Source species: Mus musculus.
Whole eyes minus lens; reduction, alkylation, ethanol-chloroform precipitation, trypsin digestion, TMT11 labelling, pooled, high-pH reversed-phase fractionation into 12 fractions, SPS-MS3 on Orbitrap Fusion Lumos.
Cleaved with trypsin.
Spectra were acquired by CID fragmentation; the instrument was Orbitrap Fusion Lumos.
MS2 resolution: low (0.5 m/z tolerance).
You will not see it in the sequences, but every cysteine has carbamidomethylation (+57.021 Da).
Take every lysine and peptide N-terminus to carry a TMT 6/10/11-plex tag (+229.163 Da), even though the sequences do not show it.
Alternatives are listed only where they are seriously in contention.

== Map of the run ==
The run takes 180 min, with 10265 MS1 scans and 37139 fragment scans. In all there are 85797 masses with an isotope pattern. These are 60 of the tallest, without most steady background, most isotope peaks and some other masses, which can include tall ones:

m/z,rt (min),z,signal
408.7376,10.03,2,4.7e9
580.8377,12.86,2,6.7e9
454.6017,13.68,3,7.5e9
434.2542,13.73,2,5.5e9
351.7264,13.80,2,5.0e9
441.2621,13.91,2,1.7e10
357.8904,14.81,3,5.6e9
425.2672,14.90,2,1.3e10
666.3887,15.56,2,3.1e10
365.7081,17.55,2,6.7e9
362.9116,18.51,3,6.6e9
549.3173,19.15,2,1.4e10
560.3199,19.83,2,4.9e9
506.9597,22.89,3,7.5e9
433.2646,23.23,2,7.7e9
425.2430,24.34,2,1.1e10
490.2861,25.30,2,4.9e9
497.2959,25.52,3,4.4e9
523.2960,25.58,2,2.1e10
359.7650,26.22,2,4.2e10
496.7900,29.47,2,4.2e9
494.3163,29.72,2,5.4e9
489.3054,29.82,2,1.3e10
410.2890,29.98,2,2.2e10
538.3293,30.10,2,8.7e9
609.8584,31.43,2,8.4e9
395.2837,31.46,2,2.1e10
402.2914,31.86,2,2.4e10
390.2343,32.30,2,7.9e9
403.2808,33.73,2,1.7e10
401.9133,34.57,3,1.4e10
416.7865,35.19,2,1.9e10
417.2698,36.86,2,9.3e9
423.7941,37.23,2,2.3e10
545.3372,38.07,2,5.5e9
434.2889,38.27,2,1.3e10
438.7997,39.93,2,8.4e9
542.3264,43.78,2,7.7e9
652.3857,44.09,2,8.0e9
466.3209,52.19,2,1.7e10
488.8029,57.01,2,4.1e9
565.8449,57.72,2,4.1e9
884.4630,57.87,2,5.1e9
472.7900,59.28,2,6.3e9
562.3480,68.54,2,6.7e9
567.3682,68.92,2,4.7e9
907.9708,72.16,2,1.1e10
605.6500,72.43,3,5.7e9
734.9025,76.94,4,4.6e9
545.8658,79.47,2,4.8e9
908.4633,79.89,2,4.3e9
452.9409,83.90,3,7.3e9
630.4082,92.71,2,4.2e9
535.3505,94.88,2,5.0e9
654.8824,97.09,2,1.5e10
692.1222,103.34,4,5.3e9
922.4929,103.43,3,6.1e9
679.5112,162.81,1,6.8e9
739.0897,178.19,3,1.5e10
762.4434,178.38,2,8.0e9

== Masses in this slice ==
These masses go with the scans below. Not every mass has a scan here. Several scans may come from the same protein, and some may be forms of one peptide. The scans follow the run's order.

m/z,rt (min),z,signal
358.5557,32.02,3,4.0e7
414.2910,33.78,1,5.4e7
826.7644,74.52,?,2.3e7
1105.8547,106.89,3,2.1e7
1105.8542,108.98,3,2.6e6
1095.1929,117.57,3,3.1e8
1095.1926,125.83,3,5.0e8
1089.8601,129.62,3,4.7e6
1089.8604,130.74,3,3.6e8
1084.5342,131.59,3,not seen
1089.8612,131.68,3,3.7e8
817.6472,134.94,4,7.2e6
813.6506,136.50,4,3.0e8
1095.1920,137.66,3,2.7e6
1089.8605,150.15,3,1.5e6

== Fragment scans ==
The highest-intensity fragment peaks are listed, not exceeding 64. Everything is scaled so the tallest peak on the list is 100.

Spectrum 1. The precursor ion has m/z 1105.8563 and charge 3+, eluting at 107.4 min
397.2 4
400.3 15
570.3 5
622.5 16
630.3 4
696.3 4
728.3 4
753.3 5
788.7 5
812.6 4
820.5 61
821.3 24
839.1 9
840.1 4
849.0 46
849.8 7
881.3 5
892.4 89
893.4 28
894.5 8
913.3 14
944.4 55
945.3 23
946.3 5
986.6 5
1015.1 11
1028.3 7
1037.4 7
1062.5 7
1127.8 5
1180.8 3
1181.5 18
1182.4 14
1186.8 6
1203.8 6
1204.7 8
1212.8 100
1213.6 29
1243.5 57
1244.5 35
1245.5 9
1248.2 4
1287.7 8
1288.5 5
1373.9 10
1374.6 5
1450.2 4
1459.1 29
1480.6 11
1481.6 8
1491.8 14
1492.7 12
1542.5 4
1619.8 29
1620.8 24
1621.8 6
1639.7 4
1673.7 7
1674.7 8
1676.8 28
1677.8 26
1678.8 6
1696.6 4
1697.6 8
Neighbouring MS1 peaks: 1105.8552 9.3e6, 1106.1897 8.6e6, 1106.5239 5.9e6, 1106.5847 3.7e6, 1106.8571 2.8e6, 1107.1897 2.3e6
Fragment matches:
ion	m/z
y6	630.3
y10	944.4
y13	1243.5
y13(2+)	622.5
y16	1542.5
y17	1639.7
y17(2+)	820.5
y18	1696.6
y18(2+)	849.0
y19(2+)	913.3
y20(2+)	986.6
y21(2+)	1015.1
y25(2+)	1212.8
y26(2+)	1248.2
y29(2+)	1373.9
y31(2+)	1459.1
b2	400.3
b4	570.3
b8	892.4
b10	1062.5
b12	1287.7
b14	1491.8
b15	1619.8
b16	1676.8
b16(2+)	839.1
b23(2+)	1186.8
b8+i	893.4
y10+i	945.3
y13+i	1244.5
b12+i	1288.5
b14+i	1492.7
b15+i	1620.8
b16+i	1677.8
Sequences that fit:
1. GLP[+15.9949]GPPGAP[+15.9949]GPQGFQGPP[+15.9949]GEP[+15.9949]GEP[+15.9949]GGSGPM[+15.9949]GPR (outside chance, 20%)
2. GLP[+15.9949]GPPGAP[+15.9949]GPQGFQGPP[+15.9949]GEP[+15.9949]GEP[+15.9949]GGSGP[+15.9949]MGPR (outside chance, 5%)
3. GLP[+15.9949]GPPGAP[+15.9949]GPQGFQGPP[+15.9949]GEP[+15.9949]GEP[+15.9949]GGSGPMGP[+15.9949]R (outside chance, 5%)
4. anything else (favoured, 70%)
The peaks do not settle the modification site.

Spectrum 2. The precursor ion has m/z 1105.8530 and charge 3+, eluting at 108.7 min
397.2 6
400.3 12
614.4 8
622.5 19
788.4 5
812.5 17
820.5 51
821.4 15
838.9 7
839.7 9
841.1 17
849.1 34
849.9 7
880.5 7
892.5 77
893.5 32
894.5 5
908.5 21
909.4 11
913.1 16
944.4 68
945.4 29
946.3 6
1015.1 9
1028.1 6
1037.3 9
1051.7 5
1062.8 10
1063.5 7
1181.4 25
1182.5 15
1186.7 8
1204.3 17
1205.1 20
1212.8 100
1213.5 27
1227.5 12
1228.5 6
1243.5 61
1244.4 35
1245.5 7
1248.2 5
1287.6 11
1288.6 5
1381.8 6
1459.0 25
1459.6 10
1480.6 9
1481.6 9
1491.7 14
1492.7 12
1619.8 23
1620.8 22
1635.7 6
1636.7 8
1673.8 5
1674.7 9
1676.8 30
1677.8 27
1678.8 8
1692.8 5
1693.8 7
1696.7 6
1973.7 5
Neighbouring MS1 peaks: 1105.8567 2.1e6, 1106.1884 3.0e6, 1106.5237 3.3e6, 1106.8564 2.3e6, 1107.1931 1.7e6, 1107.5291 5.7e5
Fragment matches:
ion	m/z
y10	944.4
y13	1243.5
y13(2+)	622.5
y17(2+)	820.5
y18	1696.7
y18(2+)	849.1
y19(2+)	913.1
y21(2+)	1015.1
y25(2+)	1212.8
y26(2+)	1248.2
y29(2+)	1381.8
y31(2+)	1459.0
b2	400.3
b8	892.5
b12	1287.6
b14	1491.7
b15	1619.8
b16	1676.8
b16(2+)	838.9
b20(2+)	1037.3
b23(2+)	1186.7
y18-H2O(2+)	839.7
b20-H2O(2+)	1028.1
b8+i	893.5
y10+i	945.4
y13+i	1244.4
b12+i	1288.6
b14+i	1492.7
b15+i	1620.8
b16+i	1677.8
Sequences that fit:
1. GLPGPP[+15.9949]GAP[+15.9949]GPQGFQGPP[+15.9949]GEP[+15.9949]GEP[+15.9949]GGSGPM[+15.9949]GPR (outside chance, 15%)
2. GLPGPP[+15.9949]GAP[+15.9949]GPQGFQGPP[+15.9949]GEP[+15.9949]GEP[+15.9949]GGSGP[+15.9949]MGPR (outside chance, 5%)
3. GLPGPP[+15.9949]GAP[+15.9949]GPQGFQGPP[+15.9949]GEP[+15.9949]GEP[+15.9949]GGSGPMGP[+15.9949]R (outside chance, 5%)
4. GLP[+15.9949]GPPGAP[+15.9949]GPQGFQGPP[+15.9949]GEP[+15.9949]GEP[+15.9949]GGSGP[+15.9949]MGPR (outside chance, 5%)
5. anything else (favoured, 70%)
The peaks do not settle the modification site.

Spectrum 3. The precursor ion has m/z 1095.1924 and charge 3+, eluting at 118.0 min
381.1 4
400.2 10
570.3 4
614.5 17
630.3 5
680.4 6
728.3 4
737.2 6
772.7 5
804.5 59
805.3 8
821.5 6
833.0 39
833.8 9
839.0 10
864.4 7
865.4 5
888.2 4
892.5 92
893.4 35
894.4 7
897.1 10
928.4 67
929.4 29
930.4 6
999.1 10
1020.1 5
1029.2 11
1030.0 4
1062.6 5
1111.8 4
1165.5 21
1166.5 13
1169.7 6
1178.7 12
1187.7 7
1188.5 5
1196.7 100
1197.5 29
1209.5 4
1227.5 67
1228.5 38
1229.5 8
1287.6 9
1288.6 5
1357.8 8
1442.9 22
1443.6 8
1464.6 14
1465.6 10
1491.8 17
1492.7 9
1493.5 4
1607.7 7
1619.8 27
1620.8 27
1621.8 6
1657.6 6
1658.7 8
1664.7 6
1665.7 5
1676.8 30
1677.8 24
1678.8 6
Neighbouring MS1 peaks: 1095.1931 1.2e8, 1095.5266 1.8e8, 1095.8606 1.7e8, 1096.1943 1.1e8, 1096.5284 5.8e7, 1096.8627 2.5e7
Fragment matches:
ion	m/z
y6	630.3
y10	928.4
y13	1227.5
y13(2+)	614.5
y17	1607.7
y17(2+)	804.5
y18	1664.7
y18(2+)	833.0
y19(2+)	897.1
y21(2+)	999.1
y25(2+)	1196.7
y29(2+)	1357.8
y31(2+)	1442.9
b2	400.2
b4	570.3
b7	821.5
b8	892.5
b10	1062.6
b12	1287.6
b14	1491.8
b15	1619.8
b16	1676.8
b16(2+)	839.0
b20(2+)	1029.2
b23(2+)	1178.7
y13-H2O	1209.5
b16-H2O	1658.7
b20-H2O(2+)	1020.1
b23-H2O(2+)	1169.7
a8	864.4
b8+i	893.4
y10+i	929.4
y13+i	1228.5
b12+i	1288.6
b14+i	1492.7
b15+i	1620.8
y18+i	1665.7
b16+i	1677.8
Sequences that fit:
1. GLP[+15.9949]GPPGAP[+15.9949]GPQGFQGPPGEP[+15.9949]GEPGGSGPM[+15.9949]GPR (outside chance, 15%)
2. GLP[+15.9949]GPPGAP[+15.9949]GPQGFQGPPGEP[+15.9949]GEP[+15.9949]GGSGPMGPR (outside chance, 10%)
3. GLP[+15.9949]GPPGAP[+15.9949]GPQGFQGPPGEP[+15.9949]GEPGGSGP[+15.9949]MGPR (outside chance, 5%)
4. GLP[+15.9949]GPPGAP[+15.9949]GPQGFQGPPGEP[+15.9949]GEPGGSGPMGP[+15.9949]R (outside chance, 5%)
5. anything else (favoured, 65%)
The peaks do not settle the modification site.

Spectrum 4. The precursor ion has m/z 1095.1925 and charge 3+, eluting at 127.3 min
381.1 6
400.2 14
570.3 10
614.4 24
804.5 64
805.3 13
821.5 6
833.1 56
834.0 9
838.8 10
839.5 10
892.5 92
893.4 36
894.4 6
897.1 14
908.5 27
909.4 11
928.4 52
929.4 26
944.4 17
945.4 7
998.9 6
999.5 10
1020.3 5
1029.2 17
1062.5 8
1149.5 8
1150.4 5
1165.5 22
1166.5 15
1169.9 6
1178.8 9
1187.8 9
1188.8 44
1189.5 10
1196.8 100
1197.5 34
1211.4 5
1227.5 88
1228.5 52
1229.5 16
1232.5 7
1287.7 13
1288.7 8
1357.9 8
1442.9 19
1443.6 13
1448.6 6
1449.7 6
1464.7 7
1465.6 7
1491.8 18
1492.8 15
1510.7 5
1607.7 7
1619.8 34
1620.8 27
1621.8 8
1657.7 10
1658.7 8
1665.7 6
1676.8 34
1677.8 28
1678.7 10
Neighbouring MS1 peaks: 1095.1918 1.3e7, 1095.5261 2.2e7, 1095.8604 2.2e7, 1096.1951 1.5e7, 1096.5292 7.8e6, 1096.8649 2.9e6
Fragment matches:
ion	m/z
y10	928.4
y13	1227.5
y16	1510.7
y17	1607.7
y17(2+)	804.5
y18(2+)	833.1
y19(2+)	897.1
y21(2+)	998.9
y25(2+)	1196.8
y26(2+)	1232.5
y29(2+)	1357.9
y31(2+)	1442.9
b2	400.2
b4	570.3
b7	821.5
b8	892.5
b10	1062.5
b12	1287.7
b14	1491.8
b15	1619.8
b16	1676.8
b16(2+)	838.8
b20(2+)	1029.2
b23(2+)	1178.8
y25-H2O(2+)	1187.8
y6 or y13(2+)	614.4
b8+i	893.4
y10+i	929.4
y13+i	1228.5
b12+i	1288.7
b14+i	1492.8
b15+i	1620.8
b16+i	1677.8
Sequences that fit:
1. GLP[+15.9949]GPPGAP[+15.9949]GPQGFQGPPGEP[+15.9949]GEP[+15.9949]GGSGPMGPR (outside chance, 30%)
2. anything else (favoured, 70%)

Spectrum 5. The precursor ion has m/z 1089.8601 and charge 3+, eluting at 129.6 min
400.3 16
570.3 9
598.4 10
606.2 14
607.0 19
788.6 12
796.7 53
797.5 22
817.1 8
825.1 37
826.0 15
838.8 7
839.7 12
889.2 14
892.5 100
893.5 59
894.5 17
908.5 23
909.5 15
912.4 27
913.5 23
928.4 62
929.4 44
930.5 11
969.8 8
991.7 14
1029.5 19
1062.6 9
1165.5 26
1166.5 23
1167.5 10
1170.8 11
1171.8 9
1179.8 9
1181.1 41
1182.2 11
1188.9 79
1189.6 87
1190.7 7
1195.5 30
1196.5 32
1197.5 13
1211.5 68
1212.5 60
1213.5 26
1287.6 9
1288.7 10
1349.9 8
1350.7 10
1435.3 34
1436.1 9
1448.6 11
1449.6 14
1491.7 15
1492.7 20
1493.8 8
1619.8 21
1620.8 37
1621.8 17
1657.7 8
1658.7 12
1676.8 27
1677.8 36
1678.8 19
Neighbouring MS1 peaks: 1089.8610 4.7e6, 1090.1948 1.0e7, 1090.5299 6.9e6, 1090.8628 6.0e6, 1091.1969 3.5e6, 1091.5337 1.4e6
Fragment matches:
ion	m/z
y10	928.4
y13	1211.5
y13(2+)	606.2
y17(2+)	796.7
y18(2+)	825.1
y19(2+)	889.2
y25(2+)	1188.9
y29(2+)	1349.9
b2	400.3
b4	570.3
b8	892.5
b10	1062.6
b12	1287.6
b15	1619.8
b16	1676.8
b16(2+)	838.8
b23(2+)	1170.8
b14 or y32(2+)	1491.7
b8+i	893.5
y10+i	929.4
y13+i	1212.5
Sequences that fit:
1. GLP[+15.9949]GPPGAP[+15.9949]GPQGFQGPPGEPGEP[+15.9949]GGSGPMGPR (outside chance, 20%)
2. GLP[+15.9949]GPPGAP[+15.9949]GPQGFQGPPGEP[+15.9949]GEPGGSGPMGPR (outside chance, 10%)
3. anything else (favoured, 70%)
The peaks do not settle the modification site.

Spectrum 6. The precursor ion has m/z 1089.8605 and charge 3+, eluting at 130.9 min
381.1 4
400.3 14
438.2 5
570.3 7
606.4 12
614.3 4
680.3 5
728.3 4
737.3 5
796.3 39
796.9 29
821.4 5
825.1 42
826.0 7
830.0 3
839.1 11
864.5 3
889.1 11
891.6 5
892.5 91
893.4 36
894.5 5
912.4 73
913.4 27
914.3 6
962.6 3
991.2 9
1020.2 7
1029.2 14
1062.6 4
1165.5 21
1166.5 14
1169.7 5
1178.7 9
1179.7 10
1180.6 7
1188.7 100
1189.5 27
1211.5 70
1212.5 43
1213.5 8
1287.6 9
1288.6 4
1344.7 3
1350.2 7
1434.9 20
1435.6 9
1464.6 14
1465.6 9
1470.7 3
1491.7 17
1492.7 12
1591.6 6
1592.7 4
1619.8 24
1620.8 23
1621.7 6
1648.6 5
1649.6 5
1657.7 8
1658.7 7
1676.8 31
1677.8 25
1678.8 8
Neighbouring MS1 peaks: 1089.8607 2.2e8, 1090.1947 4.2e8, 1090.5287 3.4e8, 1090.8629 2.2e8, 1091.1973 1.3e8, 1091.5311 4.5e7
Fragment matches:
ion	m/z
y6	614.3
y10	912.4
y13	1211.5
y13(2+)	606.4
y17	1591.6
y17(2+)	796.3
y18	1648.6
y18(2+)	825.1
y19(2+)	889.1
y20(2+)	962.6
y21(2+)	991.2
y25(2+)	1188.7
y31(2+)	1434.9
b2	400.3
b4	570.3
b7	821.4
b8	892.5
b10	1062.6
b12	1287.6
b13	1344.7
b14	1491.7
b15	1619.8
b16	1676.8
b16(2+)	839.1
b20(2+)	1029.2
b23(2+)	1178.7
y25-H2O(2+)	1179.7
b16-H2O(2+)	830.0
b20-H2O(2+)	1020.2
b23-H2O(2+)	1169.7
a8	864.5
b8+i	893.4
y10+i	913.4
y13+i	1212.5
b12+i	1288.6
b14+i	1492.7
y17+i	1592.7
b15+i	1620.8
y18+i	1649.6
b16+i	1677.8
Sequences that fit:
1. GLP[+15.9949]GPPGAP[+15.9949]GPQGFQGPPGEP[+15.9949]GEPGGSGPMGPR (outside chance, 30%)
2. anything else (favoured, 70%)

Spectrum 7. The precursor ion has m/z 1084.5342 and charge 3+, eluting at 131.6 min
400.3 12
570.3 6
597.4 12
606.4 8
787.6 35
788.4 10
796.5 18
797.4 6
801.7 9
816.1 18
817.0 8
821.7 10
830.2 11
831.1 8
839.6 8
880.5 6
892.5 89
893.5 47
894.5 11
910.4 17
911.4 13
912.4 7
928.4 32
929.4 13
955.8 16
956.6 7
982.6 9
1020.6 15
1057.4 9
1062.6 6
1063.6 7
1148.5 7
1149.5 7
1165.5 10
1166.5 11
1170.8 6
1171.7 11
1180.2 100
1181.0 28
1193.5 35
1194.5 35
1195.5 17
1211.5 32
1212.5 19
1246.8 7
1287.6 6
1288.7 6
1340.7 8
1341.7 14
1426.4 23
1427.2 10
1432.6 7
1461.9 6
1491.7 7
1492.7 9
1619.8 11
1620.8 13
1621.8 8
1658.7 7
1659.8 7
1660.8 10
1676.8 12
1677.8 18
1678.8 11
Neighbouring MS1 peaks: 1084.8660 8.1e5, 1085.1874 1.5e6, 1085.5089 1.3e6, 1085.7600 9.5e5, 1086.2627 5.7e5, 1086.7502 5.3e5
Fragment matches: nothing assigned
Sequences that fit: no confident match

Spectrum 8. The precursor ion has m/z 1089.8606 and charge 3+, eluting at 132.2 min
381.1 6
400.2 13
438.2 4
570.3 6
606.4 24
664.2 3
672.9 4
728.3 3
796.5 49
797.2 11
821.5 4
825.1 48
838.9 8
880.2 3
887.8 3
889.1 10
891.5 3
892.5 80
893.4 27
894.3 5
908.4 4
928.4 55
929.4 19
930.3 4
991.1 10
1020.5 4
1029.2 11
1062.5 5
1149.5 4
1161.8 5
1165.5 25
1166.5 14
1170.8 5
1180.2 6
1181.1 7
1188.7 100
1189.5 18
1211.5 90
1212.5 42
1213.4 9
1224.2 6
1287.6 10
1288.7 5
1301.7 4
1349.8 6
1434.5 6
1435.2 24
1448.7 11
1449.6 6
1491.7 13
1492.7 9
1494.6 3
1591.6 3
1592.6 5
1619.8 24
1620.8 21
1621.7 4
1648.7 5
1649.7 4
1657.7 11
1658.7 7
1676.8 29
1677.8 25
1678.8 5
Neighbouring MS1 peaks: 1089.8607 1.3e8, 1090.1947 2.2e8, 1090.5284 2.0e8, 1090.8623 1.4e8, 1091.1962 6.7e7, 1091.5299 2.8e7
Fragment matches:
ion	m/z
y10	928.4
y13	1211.5
y13(2+)	606.4
y16	1494.6
y17	1591.6
y17(2+)	796.5
y18	1648.7
y18(2+)	825.1
y19(2+)	889.1
y21(2+)	991.1
y25(2+)	1188.7
y26(2+)	1224.2
y29(2+)	1349.8
y31(2+)	1434.5
b2	400.2
b4	570.3
b7	821.5
b8	892.5
b10	1062.5
b12	1287.6
b14	1491.7
b15	1619.8
b16	1676.8
b16(2+)	838.9
b20(2+)	1029.2
b8+i	893.4
y10+i	929.4
y13+i	1212.5
b12+i	1288.7
b14+i	1492.7
b15+i	1620.8
y18+i	1649.7
b16+i	1677.8
Sequences that fit:
1. GLP[+15.9949]GPPGAP[+15.9949]GPQGFQGPPGEPGEP[+15.9949]GGSGPMGPR (outside chance, 25%)
2. anything else (favoured, 75%)

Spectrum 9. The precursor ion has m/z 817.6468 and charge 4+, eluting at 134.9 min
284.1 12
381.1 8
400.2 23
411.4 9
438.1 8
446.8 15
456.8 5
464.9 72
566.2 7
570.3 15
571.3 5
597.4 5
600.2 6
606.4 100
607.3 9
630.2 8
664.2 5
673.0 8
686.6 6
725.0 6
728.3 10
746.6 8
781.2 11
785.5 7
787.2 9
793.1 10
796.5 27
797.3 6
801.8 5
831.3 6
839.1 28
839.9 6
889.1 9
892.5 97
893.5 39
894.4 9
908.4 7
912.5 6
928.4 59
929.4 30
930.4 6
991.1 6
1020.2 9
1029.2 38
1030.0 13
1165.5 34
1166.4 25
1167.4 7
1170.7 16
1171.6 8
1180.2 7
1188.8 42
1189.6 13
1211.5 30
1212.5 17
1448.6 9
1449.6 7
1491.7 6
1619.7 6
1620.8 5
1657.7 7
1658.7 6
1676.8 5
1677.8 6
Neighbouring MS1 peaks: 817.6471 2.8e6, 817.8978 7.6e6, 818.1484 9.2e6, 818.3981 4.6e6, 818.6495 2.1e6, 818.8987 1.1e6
Fragment matches:
ion	m/z
y10	928.4
y10(2+)	464.9
y13	1211.5
y13(2+)	606.4
y17(2+)	796.5
y19(2+)	889.1
y21(2+)	991.1
y25(2+)	1188.8
b2	400.2
b4	570.3
b7(2+)	411.4
b8	892.5
b8(2+)	446.8
b14	1491.7
b15	1619.7
b16	1676.8
b16(2+)	839.1
b20(2+)	1029.2
b23(2+)	1170.7
b20-H2O(2+)	1020.2
b4+i	571.3
b8+i	893.5
y10+i	929.4
y13+i	1212.5
b15+i	1620.8
b16+i	1677.8
Sequences that fit:
1. GLP[+15.9949]GPPGAP[+15.9949]GPQGFQGPPGEPGEP[+15.9949]GGSGPMGPR (outside chance, 15%)
2. GLP[+15.9949]GPPGAP[+15.9949]GPQGFQGPPGEPGEPGGSGPM[+15.9949]GPR (outside chance, 10%)
3. anything else (favoured, 75%)
The peaks do not settle the modification site.

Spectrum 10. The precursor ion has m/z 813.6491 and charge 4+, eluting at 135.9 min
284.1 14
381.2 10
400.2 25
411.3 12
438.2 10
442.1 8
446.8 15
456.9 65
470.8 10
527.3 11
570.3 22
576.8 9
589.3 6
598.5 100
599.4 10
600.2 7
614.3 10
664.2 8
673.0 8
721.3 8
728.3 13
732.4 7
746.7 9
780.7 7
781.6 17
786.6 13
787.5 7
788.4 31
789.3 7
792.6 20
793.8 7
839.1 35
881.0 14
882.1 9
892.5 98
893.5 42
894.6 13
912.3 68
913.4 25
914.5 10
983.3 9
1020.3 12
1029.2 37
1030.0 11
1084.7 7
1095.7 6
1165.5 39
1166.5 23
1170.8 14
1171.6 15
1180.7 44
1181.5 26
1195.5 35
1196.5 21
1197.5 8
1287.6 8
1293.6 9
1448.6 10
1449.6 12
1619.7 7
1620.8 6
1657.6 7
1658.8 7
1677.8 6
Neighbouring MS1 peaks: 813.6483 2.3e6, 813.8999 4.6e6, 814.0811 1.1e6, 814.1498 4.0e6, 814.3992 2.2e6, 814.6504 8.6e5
Fragment matches:
ion	m/z
y6	614.3
y10	912.3
y10(2+)	456.9
y13	1195.5
y13(2+)	598.5
y17(2+)	788.4
y19(2+)	881.0
y21(2+)	983.3
y23(2+)	1095.7
y25(2+)	1180.7
b2	400.2
b4	570.3
b7(2+)	411.3
b8	892.5
b8(2+)	446.8
b12	1287.6
b13(2+)	673.0
b15	1619.7
b16(2+)	839.1
b20(2+)	1029.2
b23(2+)	1170.8
y4-H2O	442.1
y25-H2O(2+)	1171.6
b20-H2O(2+)	1020.3
b8+i	893.5
y10+i	913.4
y13+i	1196.5
b15+i	1620.8
Sequences that fit:
1. GLP[+15.9949]GPPGAP[+15.9949]GPQGFQGPPGEPGEPGGSGPMGPR (outside chance, 35%)
2. anything else (favoured, 65%)

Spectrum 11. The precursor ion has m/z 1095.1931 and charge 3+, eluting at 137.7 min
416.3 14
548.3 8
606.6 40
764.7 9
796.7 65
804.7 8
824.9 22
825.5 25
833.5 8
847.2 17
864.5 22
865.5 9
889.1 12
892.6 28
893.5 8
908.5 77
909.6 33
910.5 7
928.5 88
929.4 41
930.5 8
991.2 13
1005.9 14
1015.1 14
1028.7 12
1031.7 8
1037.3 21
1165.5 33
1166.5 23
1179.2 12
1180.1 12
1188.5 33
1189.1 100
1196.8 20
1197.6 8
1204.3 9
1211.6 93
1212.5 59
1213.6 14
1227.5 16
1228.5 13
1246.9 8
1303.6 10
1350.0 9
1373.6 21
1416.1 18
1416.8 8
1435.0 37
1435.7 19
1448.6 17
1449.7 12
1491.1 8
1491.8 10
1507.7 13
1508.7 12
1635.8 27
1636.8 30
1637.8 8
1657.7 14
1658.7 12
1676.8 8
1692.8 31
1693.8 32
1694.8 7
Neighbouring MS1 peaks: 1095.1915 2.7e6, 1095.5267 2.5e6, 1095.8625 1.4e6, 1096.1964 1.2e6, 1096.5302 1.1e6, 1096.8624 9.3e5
Fragment matches:
ion	m/z
y9(2+)	416.3
y10	928.5
y13	1211.6
y13(2+)	606.6
y17(2+)	796.7
y18(2+)	824.9
y19(2+)	889.1
y21(2+)	991.2
y25(2+)	1188.5
b8	908.5
b12	1303.6
b14	1507.7
b15	1635.8
b16	1692.8
b16(2+)	847.2
b20(2+)	1037.3
b24(2+)	1227.5
b8+i	909.6
y10+i	929.4
y13+i	1212.5
b14+i	1508.7
b15+i	1636.8
b16+i	1693.8
Sequences that fit:
1. GLP[+15.9949]GPP[+15.9949]GAP[+15.9949]GPQGFQGPPGEPGEPGGSGPM[+15.9949]GPR (outside chance, 25%)
2. GLP[+15.9949]GPPGAP[+15.9949]GP[+15.9949]QGFQGPPGEPGEP[+15.9949]GGSGPMGPR (outside chance, 5%)
3. anything else (favoured, 70%)
The peaks do not settle the modification site.

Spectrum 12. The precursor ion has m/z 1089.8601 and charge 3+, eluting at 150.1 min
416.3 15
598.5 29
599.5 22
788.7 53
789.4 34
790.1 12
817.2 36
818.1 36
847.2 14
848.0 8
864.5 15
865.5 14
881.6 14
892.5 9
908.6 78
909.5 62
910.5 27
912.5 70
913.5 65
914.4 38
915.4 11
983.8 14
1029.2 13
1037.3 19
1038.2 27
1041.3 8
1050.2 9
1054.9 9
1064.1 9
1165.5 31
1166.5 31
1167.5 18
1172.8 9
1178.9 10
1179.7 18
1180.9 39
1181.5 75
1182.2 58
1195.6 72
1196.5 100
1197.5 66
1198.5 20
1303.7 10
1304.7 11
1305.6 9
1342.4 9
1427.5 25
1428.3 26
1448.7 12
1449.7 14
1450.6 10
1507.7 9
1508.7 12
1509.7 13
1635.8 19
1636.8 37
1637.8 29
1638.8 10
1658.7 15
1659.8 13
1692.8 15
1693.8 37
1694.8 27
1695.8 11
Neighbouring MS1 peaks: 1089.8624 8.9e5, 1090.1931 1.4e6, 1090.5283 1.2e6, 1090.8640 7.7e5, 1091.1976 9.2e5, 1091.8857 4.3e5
Fragment matches:
ion	m/z
y10	912.5
y11	1041.3
y13	1195.6
y13(2+)	598.5
y17(2+)	788.7
y18(2+)	817.2
y25(2+)	1180.9
b8	908.6
b12	1303.7
b14	1507.7
b15	1635.8
b16	1692.8
b16(2+)	847.2
b20(2+)	1037.3
b23(2+)	1178.9
y22-H2O(2+)	1038.2
Sequences that fit:
1. GLP[+15.9949]GPP[+15.9949]GAP[+15.9949]GPQGFQGPPGEPGEPGGSGPMGPR (outside chance, 35%)
2. anything else (favoured, 65%)

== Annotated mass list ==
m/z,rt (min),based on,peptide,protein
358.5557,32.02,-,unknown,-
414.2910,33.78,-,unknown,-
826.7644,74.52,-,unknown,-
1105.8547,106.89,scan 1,GLP[+15.9949]GPPGAP[+15.9949]GPQGFQGPP[+15.9949]GEP[+15.9949]GEP[+15.9949]GGSGPM[+15.9949]GPR (only a guess),"Col1a1, if the peptide is right"
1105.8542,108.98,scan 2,GLPGPP[+15.9949]GAP[+15.9949]GPQGFQGPP[+15.9949]GEP[+15.9949]GEP[+15.9949]GGSGPM[+15.9949]GPR (only a guess),"Col1a1, if the peptide is right"
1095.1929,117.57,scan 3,GLP[+15.9949]GPPGAP[+15.9949]GPQGFQGPPGEP[+15.9949]GEPGGSGPM[+15.9949]GPR (only a guess),"Col1a1, if the peptide is right"
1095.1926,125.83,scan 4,GLP[+15.9949]GPPGAP[+15.9949]GPQGFQGPPGEP[+15.9949]GEP[+15.9949]GGSGPMGPR (only a guess),"Col1a1, if the peptide is right"
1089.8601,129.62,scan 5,GLP[+15.9949]GPPGAP[+15.9949]GPQGFQGPPGEPGEP[+15.9949]GGSGPMGPR (only a guess),"Col1a1, if the peptide is right"
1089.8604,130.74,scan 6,GLP[+15.9949]GPPGAP[+15.9949]GPQGFQGPPGEP[+15.9949]GEPGGSGPMGPR (only a guess),"Col1a1, if the peptide is right"
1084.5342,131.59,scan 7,unknown,-
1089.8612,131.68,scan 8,GLP[+15.9949]GPPGAP[+15.9949]GPQGFQGPPGEPGEP[+15.9949]GGSGPMGPR (only a guess),"Col1a1, if the peptide is right"
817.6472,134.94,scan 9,GLP[+15.9949]GPPGAP[+15.9949]GPQGFQGPPGEPGEP[+15.9949]GGSGPMGPR (only a guess),"Col1a1, if the peptide is right"
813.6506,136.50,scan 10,GLP[+15.9949]GPPGAP[+15.9949]GPQGFQGPPGEPGEPGGSGPMGPR (only a guess),"Col1a1, if the peptide is right"
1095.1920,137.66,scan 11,GLP[+15.9949]GPP[+15.9949]GAP[+15.9949]GPQGFQGPPGEPGEPGGSGPM[+15.9949]GPR (only a guess),"Col1a1, if the peptide is right"
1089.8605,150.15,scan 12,GLP[+15.9949]GPP[+15.9949]GAP[+15.9949]GPQGFQGPPGEPGEPGGSGPMGPR (only a guess),"Col1a1, if the peptide is right"